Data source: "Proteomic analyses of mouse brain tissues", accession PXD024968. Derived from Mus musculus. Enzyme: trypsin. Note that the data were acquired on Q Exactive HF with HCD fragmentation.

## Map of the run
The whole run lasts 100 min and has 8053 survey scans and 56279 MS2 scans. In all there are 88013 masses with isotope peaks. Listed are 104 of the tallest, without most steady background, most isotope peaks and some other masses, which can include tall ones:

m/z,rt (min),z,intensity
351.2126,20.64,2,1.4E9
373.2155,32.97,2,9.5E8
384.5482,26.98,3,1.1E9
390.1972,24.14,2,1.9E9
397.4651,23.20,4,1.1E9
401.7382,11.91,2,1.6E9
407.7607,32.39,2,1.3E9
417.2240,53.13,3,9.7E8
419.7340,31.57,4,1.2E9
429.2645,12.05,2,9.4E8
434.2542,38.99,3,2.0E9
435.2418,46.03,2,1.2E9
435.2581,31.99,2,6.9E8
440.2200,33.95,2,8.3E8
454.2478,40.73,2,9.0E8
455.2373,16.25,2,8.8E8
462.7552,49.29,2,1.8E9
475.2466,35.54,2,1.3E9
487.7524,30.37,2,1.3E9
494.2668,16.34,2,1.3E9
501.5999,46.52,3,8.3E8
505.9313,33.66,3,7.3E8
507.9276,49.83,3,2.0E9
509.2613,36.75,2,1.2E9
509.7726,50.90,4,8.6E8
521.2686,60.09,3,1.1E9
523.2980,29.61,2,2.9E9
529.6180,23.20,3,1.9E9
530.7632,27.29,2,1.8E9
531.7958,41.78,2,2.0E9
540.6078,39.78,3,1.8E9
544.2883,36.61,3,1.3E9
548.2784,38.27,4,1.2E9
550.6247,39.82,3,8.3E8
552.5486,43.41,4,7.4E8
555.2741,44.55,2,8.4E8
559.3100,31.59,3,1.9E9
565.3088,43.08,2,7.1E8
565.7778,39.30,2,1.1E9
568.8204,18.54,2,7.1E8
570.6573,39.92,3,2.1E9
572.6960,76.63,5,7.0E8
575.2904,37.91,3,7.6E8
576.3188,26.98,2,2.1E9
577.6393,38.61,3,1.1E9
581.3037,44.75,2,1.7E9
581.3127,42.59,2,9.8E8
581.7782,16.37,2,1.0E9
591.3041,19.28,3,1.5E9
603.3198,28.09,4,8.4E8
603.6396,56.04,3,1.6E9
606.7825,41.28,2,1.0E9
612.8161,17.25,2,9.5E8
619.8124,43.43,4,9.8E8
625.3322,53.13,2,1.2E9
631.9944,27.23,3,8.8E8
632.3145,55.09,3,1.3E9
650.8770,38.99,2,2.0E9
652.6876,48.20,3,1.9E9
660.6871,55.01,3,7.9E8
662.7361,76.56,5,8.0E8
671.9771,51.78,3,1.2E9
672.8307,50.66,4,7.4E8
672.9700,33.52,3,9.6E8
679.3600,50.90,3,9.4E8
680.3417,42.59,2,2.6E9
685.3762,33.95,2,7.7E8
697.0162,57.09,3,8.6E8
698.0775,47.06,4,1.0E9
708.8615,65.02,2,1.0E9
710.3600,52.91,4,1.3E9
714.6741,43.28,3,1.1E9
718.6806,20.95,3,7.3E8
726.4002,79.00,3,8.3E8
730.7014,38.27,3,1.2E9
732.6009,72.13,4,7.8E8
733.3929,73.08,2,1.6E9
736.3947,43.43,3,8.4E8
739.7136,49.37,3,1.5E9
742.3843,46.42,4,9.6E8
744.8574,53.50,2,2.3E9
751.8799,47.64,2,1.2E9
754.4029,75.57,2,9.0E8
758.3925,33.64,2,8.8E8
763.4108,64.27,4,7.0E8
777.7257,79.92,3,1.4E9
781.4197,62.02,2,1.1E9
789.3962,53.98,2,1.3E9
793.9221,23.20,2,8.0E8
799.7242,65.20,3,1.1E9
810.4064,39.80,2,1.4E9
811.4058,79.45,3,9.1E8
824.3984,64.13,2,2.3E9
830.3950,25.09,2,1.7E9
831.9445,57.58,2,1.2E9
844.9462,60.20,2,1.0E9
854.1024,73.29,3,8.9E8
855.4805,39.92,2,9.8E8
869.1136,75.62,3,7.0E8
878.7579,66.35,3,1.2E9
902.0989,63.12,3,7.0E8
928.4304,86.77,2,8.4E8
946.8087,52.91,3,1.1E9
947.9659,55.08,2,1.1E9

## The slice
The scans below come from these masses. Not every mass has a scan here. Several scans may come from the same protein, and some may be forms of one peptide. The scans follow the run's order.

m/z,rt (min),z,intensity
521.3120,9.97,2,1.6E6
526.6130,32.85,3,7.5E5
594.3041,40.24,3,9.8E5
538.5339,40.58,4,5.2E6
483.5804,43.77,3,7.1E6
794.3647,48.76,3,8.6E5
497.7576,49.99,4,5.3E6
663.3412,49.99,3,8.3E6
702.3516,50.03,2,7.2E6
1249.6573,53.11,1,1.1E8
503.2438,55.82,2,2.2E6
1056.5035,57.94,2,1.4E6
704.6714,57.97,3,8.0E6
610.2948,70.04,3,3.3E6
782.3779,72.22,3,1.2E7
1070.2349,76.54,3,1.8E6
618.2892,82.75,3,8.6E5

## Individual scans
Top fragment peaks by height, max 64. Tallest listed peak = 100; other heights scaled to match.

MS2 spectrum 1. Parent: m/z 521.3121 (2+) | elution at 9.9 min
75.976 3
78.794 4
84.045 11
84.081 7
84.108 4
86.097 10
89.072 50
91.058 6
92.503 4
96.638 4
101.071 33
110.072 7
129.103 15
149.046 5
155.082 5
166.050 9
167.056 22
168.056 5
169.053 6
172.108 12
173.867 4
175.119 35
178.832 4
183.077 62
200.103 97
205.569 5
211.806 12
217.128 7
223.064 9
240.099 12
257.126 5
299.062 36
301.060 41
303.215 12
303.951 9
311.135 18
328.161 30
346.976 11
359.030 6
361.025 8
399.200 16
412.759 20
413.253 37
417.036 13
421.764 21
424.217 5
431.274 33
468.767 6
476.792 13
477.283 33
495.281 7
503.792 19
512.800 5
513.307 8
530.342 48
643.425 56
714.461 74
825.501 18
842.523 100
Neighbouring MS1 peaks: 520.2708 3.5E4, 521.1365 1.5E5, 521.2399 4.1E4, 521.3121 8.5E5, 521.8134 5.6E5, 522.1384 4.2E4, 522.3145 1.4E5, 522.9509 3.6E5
Interpretation: AQQALVQKR (0.99)
Protein: ATP synthase peripheral stalk subunit b, mitochondrial (Atp5pb, Q9CQQ7)
Fragment assignments: {"immonium Q-NH3": 84.045, "immonium K-NH3": 84.081, "immonium L/I": 86.097, "immonium Q": 101.071, "a2": 172.108, "y1": 175.119, "b2-NH3": 183.077, "b2": 200.103, "int. QQ": 257.126, "y2": 303.215, "b3-NH3": 311.135, "b3": 328.161, "b4": 399.200, "y7-NH3^2": 413.253, "y7^2": 421.764, "y3": 431.274, "y8-NH3^2": 477.283, "p-NH3^2": 512.800, "y4": 530.342, "y5": 643.425, "y6": 714.461, "y7-NH3": 825.501, "y7": 842.523}

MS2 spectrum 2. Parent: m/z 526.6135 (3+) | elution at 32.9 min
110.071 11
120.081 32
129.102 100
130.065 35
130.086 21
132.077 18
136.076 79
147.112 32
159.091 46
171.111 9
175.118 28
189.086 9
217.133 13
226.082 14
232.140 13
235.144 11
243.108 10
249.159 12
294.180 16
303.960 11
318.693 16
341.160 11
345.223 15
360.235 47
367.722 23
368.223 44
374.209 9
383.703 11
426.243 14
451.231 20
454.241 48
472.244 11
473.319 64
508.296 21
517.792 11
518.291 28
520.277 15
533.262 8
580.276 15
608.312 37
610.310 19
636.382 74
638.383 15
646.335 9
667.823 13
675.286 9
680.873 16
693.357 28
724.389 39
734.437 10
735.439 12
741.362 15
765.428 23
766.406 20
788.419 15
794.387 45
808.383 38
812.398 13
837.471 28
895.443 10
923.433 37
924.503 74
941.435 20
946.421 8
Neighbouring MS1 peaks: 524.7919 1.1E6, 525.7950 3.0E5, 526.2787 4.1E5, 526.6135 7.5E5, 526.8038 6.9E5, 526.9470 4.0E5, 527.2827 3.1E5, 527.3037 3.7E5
Interpretation: ESVRPGWEYLGRK isolated at M+1 (0.99)
Protein: Protein-cysteine N-palmitoyltransferase HHAT-like protein (Hhatl, Q9D1G3)
Fragment assignments: {"y1-H2O": 129.102, "y1-NH3": 130.086, "immonium Y": 136.076, "y1": 147.112, "immonium W": 159.091, "int. LG": 171.111, "a2": 189.086, "y5^2": 318.693, "int. PGW": 341.160, "y3": 360.235, "y6-H2O^2": 374.209, "b4-H2O": 454.241, "b4": 472.244, "y4": 473.319, "p-H2O^3": 520.277, "b6-H2O": 608.312, "y5": 636.382, "y11^2": 680.873, "y12^2": 724.389, "y6": 765.428, "b7-H2O": 794.387, "b7": 812.398, "b8-H2O": 923.433, "b8": 941.435}

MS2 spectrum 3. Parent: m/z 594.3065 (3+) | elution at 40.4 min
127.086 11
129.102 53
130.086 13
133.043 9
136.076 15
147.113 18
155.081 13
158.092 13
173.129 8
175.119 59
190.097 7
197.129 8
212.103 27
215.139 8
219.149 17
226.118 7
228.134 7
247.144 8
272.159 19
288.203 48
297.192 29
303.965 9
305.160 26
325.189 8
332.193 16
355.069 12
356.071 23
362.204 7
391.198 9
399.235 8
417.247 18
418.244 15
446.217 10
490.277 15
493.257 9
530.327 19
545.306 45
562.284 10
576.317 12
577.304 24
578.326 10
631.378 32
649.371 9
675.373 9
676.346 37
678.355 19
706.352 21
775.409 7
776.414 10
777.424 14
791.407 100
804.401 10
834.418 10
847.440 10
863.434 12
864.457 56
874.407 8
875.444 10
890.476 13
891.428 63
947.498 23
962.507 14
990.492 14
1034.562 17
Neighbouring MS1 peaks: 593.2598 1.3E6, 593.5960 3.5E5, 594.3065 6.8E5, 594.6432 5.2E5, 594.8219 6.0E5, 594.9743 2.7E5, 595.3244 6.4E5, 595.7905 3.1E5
Interpretation: YRAVSEQGVC(cam)TLEIR (0.99)
Protein: Myosin-binding protein H (Mybph, P70402)
Fragment assignments: {"immonium C(cam)": 133.043, "immonium Y": 136.076, "y1-NH3": 158.092, "y1": 175.119, "int. TL-H2O": 197.129, "int. TL": 215.139, "y2": 288.203, "y3-H2O": 399.235, "y3": 417.247, "b8^2": 446.217, "b4": 490.277, "y4": 530.327, "b5": 577.304, "y5": 631.378, "a6": 678.355, "b6": 706.352, "y6": 791.407, "b7": 834.418, "a8": 863.434, "b8-NH3": 874.407, "y7": 890.476, "b8": 891.428, "y8": 947.498, "a9": 962.507, "b9": 990.492}
Apparently also in the isolation window: GPGLSQAFVGQK (2+, m/z 594.82): y1 147.113, b2 155.081, b3 212.103, b4 325.189, y3 332.193, y5 578.326, y7 777.424, y8 864.457, y10 1034.562

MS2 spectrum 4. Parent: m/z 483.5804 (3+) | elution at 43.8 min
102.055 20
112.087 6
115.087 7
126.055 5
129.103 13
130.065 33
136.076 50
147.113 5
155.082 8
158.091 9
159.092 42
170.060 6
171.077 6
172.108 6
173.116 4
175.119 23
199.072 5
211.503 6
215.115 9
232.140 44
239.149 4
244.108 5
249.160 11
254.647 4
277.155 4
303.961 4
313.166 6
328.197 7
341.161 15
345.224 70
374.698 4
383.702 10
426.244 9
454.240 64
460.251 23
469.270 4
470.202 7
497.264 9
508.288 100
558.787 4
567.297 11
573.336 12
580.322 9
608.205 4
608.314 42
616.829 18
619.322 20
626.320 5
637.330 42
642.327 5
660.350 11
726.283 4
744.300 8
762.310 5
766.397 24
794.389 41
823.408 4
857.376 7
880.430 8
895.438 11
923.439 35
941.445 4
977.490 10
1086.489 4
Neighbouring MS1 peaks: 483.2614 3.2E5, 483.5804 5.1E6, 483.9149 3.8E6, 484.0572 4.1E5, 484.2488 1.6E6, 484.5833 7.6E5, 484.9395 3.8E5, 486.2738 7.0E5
Interpretation: ESVRPGWEYLGR (0.99)
Protein: Protein-cysteine N-palmitoyltransferase HHAT-like protein (Hhatl, Q9D1G3)
Fragment assignments: {"a1": 102.055, "immonium R-NH3": 112.087, "immonium Y": 136.076, "int. PG": 155.082, "y1-NH3": 158.091, "immonium W": 159.092, "y3^2": 173.116, "y1": 175.119, "b2-H2O": 199.072, "y2-NH3": 215.115, "y2": 232.140, "int. GW": 244.108, "int. YL-CO": 249.160, "y4^2": 254.647, "int. YL": 277.155, "y3-NH3": 328.197, "int. PGW": 341.161, "y3": 345.224, "b4-H2O": 454.240, "int. PGWE": 470.202, "int. RPGW": 497.264, "y4": 508.288, "y9-NH3^2": 558.787, "y9^2": 567.297, "b6-H2O": 608.314, "y10^2": 616.829, "y5-H2O": 619.322, "b6": 626.320, "y5": 637.330, "y11^2": 660.350, "b7-H2O": 794.389, "y6": 823.408, "y7": 880.430, "b8-H2O": 923.439, "b8": 941.445, "y8": 977.490}

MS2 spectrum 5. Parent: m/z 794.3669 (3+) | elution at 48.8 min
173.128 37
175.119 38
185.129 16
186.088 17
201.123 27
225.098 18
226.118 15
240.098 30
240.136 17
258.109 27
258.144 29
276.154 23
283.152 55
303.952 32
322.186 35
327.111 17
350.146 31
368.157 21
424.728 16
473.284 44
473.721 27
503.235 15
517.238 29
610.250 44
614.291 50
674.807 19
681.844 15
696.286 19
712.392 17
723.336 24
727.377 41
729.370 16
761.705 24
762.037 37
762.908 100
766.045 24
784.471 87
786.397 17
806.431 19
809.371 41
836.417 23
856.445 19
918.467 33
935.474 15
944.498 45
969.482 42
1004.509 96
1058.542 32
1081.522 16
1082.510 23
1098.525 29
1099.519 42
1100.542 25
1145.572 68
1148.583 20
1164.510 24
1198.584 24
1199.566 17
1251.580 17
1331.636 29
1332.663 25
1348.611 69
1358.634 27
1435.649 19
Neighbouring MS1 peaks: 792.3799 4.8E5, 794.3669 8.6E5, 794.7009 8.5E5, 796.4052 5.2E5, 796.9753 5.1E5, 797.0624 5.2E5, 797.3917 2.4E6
Interpretation: RGS(ph)PAFLHSPSC(cam)PAIISC(cam)SEK (0.95)
Protein: Myosin light chain kinase 2, skeletal/cardiac muscle (Mylk2, Q8VCR8)
Fragment assignments: {"y2-H2O": 258.144, "y2": 276.154, "b3-H3PO4": 283.152, "b8-H3PO4^2": 424.728, "b8^2": 473.721, "b9^2": 517.238, "y5": 610.250, "y12^2": 674.807, "b6": 696.286, "y6": 723.336, "p-H3PO4^3": 761.705, "p-H3PO4^3 13C": 762.037, "b7": 809.371, "y7": 836.417, "b9-H3PO4": 935.474, "y9": 1004.509, "y11": 1251.580, "y12": 1348.611, "y13": 1435.649}

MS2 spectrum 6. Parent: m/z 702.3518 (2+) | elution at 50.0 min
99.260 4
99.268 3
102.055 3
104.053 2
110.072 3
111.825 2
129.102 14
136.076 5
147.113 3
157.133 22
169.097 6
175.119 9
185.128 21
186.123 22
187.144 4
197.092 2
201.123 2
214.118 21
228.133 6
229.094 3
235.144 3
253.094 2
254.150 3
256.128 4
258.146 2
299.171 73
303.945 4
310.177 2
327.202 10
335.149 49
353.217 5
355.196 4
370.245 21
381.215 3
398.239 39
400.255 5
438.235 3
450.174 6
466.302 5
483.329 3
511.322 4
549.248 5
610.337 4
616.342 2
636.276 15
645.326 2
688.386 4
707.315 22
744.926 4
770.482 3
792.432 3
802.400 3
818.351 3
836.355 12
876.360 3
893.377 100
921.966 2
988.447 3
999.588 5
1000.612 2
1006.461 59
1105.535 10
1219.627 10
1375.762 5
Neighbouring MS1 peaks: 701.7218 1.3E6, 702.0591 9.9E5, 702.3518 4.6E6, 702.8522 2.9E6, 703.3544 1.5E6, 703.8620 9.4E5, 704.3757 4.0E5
Interpretation: AINVLGEASVDC(cam)R (0.99)
Protein: Myosin-binding protein H (Mybph, P70402)
Fragment assignments: {"immonium E": 102.055, "a2": 157.133, "y1": 175.119, "b2": 185.128, "int. IN": 228.133, "int. ASV": 258.146, "b3": 299.171, "int. INV": 327.202, "y2": 335.149, "a4": 370.245, "b4-NH3": 381.215, "b4": 398.239, "y3": 450.174, "a5": 483.329, "b5": 511.322, "y4": 549.248, "y5": 636.276, "y6": 707.315, "y7-H2O": 818.351, "y7": 836.355, "y8": 893.377, "y9-H2O": 988.447, "y9": 1006.461, "y10": 1105.535}
Apparently also in the isolation window: VNNSSLIGVGYTQTLRPGVK (3+, m/z 701.72): y1 147.113, b2 214.118, y4 400.255, y7 770.482, y9 999.588, y13 1375.762

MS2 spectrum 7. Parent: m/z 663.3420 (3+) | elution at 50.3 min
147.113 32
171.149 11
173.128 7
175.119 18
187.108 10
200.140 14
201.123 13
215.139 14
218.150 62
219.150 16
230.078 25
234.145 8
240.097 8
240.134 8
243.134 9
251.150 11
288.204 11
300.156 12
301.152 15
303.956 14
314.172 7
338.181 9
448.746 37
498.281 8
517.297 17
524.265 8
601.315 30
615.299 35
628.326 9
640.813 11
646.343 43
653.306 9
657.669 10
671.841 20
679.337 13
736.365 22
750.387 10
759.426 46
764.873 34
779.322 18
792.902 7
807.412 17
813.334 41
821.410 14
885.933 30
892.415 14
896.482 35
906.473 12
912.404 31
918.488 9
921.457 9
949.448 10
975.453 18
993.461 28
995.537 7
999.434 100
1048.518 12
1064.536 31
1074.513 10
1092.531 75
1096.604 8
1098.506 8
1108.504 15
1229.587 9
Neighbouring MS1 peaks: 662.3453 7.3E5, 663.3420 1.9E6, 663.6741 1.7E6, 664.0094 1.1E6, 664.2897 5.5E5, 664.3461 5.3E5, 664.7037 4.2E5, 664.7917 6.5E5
Interpretation: ADSGRYELTVHLEGLEAK (0.99)
Protein: Myosin-binding protein H (Mybph, P70402)
Fragment assignments: {"y1": 147.113, "y2-H2O": 200.140, "y2-NH3": 201.123, "int. LT": 215.139, "y2": 218.150, "int. EL": 243.134, "int. HL": 251.150, "int. LEG": 300.156, "int. LEA": 314.172, "int. TVH": 338.181, "y8^2": 448.746, "y9^2": 498.281, "y5": 517.297, "y16^3": 601.315, "b11^2": 615.299, "y6-H2O": 628.326, "y6": 646.343, "p-NH3^3": 657.669, "b12^2": 671.841, "b13^2": 736.365, "y7": 759.426, "b14^2": 764.873, "b7": 779.322, "b15^2": 821.410, "b16^2": 885.933, "b8": 892.415, "y8": 896.482, "b17^2": 921.457, "b9-H2O": 975.453, "b9": 993.461, "a10": 1064.536, "b10-H2O": 1074.513, "b10": 1092.531, "y10": 1096.604, "b11": 1229.587}

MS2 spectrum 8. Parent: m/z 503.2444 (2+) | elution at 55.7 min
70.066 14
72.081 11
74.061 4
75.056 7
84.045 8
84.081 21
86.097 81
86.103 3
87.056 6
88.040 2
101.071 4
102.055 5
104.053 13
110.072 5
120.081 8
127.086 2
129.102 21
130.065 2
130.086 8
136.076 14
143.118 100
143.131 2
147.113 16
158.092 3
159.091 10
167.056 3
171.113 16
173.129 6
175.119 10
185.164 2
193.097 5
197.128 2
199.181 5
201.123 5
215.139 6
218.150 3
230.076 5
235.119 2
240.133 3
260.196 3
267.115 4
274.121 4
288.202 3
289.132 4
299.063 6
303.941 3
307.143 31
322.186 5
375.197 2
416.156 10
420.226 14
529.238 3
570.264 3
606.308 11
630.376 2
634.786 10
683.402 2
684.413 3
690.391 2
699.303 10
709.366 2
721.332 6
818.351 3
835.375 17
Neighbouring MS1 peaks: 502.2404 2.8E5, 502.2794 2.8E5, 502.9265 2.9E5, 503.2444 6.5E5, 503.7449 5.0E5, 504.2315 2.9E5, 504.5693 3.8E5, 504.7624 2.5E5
Interpretation: GINDWLC(cam)K (0.99)
Protein: Protein-cysteine N-palmitoyltransferase HHAT-like protein (Hhatl, Q9D1G3)
Fragment assignments: {"immonium K-NH3": 84.081, "immonium L/I": 86.097, "immonium N": 87.056, "immonium D": 88.040, "y1-H2O": 129.102, "y1-NH3": 130.086, "a2": 143.118, "y1": 147.113, "immonium W": 159.091, "b2": 171.113, "int. ND": 230.076, "int. LC(cam)": 274.121, "y2-H2O": 289.132, "y2": 307.143, "int. NDW": 416.156, "y3": 420.226, "int. INDW": 529.238, "y4": 606.308, "y5": 721.332, "y6-NH3": 818.351, "y6": 835.375}

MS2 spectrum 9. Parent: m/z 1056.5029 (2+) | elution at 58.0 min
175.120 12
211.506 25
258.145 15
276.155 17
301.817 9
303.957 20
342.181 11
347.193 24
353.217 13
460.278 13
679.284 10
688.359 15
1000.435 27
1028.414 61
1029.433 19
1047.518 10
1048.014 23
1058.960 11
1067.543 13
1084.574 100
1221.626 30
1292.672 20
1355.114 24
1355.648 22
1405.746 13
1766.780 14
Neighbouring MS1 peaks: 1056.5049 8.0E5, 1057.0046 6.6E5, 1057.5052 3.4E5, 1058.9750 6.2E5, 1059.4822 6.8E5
Interpretation: MSAEQC(cam)LAHPWLNNLAEK (0.90)
Protein: Myosin light chain kinase 2, skeletal/cardiac muscle (Mylk2, Q8VCR8)
Fragment assignments: {"y2-H2O": 258.145, "y2": 276.155, "y3": 347.193, "y4": 460.278, "y6": 688.359, "a9": 1000.435, "b9": 1028.414, "p-H2O^2": 1047.518, "p-H2O^2 13C": 1048.014, "y9-NH3": 1067.543, "y9": 1084.574, "y10": 1221.626, "y11": 1292.672, "y12": 1405.746}

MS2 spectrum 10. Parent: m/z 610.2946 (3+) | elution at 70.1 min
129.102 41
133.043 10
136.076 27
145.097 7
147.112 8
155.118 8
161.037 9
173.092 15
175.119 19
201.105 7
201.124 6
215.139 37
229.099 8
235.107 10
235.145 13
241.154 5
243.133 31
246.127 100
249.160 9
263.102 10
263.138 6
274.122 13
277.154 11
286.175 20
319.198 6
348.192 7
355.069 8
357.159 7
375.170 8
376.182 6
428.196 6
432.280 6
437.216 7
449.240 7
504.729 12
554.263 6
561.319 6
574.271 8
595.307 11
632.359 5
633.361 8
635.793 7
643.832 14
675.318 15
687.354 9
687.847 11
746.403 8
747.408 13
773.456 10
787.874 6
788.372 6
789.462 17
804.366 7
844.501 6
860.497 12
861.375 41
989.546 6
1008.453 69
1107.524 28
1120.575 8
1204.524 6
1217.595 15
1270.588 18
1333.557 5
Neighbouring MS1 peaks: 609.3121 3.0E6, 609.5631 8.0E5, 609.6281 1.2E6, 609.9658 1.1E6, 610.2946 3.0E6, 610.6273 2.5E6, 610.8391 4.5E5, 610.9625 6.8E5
Interpretation: C(cam)ITALYVFGETHFDR (0.99)
Protein: Protein-cysteine N-palmitoyltransferase HHAT-like protein (Hhatl, Q9D1G3)
Fragment assignments: {"a1": 133.043, "immonium Y": 136.076, "int. TA-CO": 145.097, "int. TA": 173.092, "y1": 175.119, "int. IT": 215.139, "int. FD-CO": 235.107, "int. YV-CO": 235.145, "a2": 246.127, "int. LY-CO": 249.160, "int. FD": 263.102, "int. YV": 263.138, "b2": 274.122, "int. LY": 277.154, "int. ITA": 286.175, "int. ALY": 348.192, "b3-H2O": 357.159, "b3": 375.170, "b4-H2O": 428.196, "y3": 437.216, "int. TALY": 449.240, "y8^2": 504.729, "y9^2": 554.263, "y4": 574.271, "y10^2": 635.793, "y5": 675.318, "y6": 804.366, "y7": 861.375, "y8": 1008.453, "y9": 1107.524, "y10": 1270.588}

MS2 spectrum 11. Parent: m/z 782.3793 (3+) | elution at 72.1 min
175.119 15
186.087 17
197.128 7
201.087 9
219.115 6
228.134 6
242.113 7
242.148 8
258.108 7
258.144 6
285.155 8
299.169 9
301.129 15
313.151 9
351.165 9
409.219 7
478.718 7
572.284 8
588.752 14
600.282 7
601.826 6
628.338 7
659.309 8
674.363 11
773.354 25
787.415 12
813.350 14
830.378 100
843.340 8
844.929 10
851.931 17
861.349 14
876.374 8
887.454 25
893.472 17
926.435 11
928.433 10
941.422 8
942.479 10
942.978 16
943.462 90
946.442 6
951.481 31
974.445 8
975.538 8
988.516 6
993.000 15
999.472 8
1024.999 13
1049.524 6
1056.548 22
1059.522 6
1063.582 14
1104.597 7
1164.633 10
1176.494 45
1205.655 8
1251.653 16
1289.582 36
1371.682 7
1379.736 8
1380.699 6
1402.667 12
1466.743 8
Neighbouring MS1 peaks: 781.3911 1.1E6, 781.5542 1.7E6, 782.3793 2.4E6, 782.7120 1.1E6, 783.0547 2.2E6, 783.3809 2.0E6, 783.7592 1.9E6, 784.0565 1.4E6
Interpretation: YHPTTC(cam)TISDLIIGNSYSFR (0.99)
Protein: Myosin-binding protein H (Mybph, P70402)
Fragment assignments: {"y1": 175.119, "int. IGN": 285.155, "b2": 301.129, "y3": 409.219, "b8-H2O^2": 478.718, "y4": 572.284, "b10^2": 588.752, "b5": 600.282, "y5": 659.309, "y6": 773.354, "y7-NH3": 813.350, "y7": 830.378, "b7-H2O": 843.340, "b7": 861.349, "y8-NH3": 926.435, "y8": 943.462, "a8": 946.442, "b8": 974.445, "y9": 1056.548, "b10": 1176.494, "b11": 1289.582, "y12": 1371.682, "b12": 1402.667, "y13-H2O": 1466.743}

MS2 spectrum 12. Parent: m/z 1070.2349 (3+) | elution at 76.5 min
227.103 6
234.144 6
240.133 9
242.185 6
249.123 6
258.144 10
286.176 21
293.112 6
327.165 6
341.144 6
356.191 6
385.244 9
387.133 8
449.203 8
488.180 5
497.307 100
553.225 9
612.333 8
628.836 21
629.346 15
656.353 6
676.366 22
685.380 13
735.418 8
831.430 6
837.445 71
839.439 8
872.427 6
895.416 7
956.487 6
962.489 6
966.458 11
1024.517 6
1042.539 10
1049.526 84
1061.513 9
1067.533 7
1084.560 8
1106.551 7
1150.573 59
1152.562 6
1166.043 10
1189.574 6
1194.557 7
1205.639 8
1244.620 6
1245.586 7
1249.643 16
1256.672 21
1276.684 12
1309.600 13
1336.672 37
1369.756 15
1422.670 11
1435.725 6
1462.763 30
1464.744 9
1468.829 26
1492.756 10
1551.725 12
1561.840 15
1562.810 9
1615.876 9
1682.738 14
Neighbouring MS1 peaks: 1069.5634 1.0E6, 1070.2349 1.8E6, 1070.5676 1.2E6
Interpretation: TLAVKPLSETTDLVFTGVSVTPDPQDPGPVK (0.99)
Protein: Myosin light chain kinase 2, skeletal/cardiac muscle (Mylk2, Q8VCR8)
Fragment assignments: {"int. TGV-H2O": 240.133, "int. FT": 249.123, "int. TGV": 258.144, "b3": 286.176, "int. DPQ": 341.144, "b4": 385.244, "y5": 497.307, "int. PDPQD": 553.225, "y6": 612.333, "b12^2": 628.836, "b13^2": 685.380, "y8": 837.445, "y10": 1049.526, "y11": 1150.573, "y12": 1249.643, "b12": 1256.672, "y13": 1336.672, "b13": 1369.756, "b14": 1468.829, "y15": 1492.756, "b15": 1615.876}

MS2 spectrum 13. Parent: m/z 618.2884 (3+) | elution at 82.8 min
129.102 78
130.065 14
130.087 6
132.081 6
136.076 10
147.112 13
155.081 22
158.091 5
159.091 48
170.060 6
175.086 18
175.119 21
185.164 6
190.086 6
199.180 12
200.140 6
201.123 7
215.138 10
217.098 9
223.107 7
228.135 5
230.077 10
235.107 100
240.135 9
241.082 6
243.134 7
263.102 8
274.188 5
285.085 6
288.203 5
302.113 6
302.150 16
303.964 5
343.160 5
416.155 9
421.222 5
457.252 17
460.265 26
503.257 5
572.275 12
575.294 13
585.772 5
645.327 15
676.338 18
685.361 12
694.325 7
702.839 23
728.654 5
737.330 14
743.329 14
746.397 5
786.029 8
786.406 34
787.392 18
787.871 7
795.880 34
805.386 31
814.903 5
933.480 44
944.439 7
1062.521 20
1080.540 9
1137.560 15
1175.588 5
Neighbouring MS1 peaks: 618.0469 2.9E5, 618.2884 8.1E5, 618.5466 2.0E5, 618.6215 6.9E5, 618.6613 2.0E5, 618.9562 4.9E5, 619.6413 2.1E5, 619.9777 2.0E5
Interpretation: DFWDNLEKETDWVR (0.99)
Protein: Apolipoprotein A-I (Apoa1, Q00623)
Fragment assignments: {"y1-NH3": 158.091, "immonium W": 159.091, "y1": 175.119, "int. NL-CO": 200.140, "int. LE-CO": 215.138, "int. NL": 228.135, "int. DN": 230.077, "a2": 235.107, "int. LE": 243.134, "b2": 263.102, "y2": 274.188, "int. WD": 302.113, "int. DNL": 343.160, "int. WDN": 416.155, "y3": 460.265, "y4": 575.294, "y10^2": 645.327, "y5": 676.338, "y11-NH3^2": 694.325, "y11^2": 702.839, "y12^2": 795.880, "y6": 805.386, "y7": 933.480, "y8": 1062.521}

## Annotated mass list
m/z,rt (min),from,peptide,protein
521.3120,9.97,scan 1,AQQALVQKR,Atp5pb
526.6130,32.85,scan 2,ESVRPGWEYLGRK isolated at M+1,Hhatl
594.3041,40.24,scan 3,YRAVSEQGVC(cam)TLEIR,Mybph
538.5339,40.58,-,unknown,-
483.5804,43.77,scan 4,ESVRPGWEYLGR,Hhatl
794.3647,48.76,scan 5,RGS(ph)PAFLHSPSC(cam)PAIISC(cam)SEK,Mylk2
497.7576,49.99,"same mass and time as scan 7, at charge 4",ADSGRYELTVHLEGLEAK,Mybph
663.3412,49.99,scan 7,ADSGRYELTVHLEGLEAK,Mybph
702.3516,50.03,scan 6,AINVLGEASVDC(cam)R,Mybph
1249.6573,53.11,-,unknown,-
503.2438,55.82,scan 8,GINDWLC(cam)K,Hhatl
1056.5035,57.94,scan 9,MSAEQC(cam)LAHPWLNNLAEK,Mylk2
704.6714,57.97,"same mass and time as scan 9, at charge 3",MSAEQC(cam)LAHPWLNNLAEK,Mylk2
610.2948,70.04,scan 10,C(cam)ITALYVFGETHFDR,Hhatl
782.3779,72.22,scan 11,YHPTTC(cam)TISDLIIGNSYSFR,Mybph
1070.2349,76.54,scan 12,TLAVKPLSETTDLVFTGVSVTPDPQDPGPVK,Mylk2
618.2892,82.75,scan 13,DFWDNLEKETDWVR,Apoa1

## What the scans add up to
- Scans 2, 4, 8 and 10: 4 peptides of Protein-cysteine N-palmitoyltransferase HHAT-like protein (Hhatl, Q9D1G3). These scans cover residues 45-57 and 326-348 of its 503 residues.
- Scans 3, 6, 7 and 11: 4 peptides of Myosin-binding protein H (Mybph, P70402). These scans cover residues 245-262, 326-345, 434-448 and 462-474 of its 483 residues.
- Scans 5, 9 and 12: 3 peptides of Myosin light chain kinase 2, skeletal/cardiac muscle (Mylk2, Q8VCR8). These scans cover residues 159-210 and 546-563 of its 613 residues.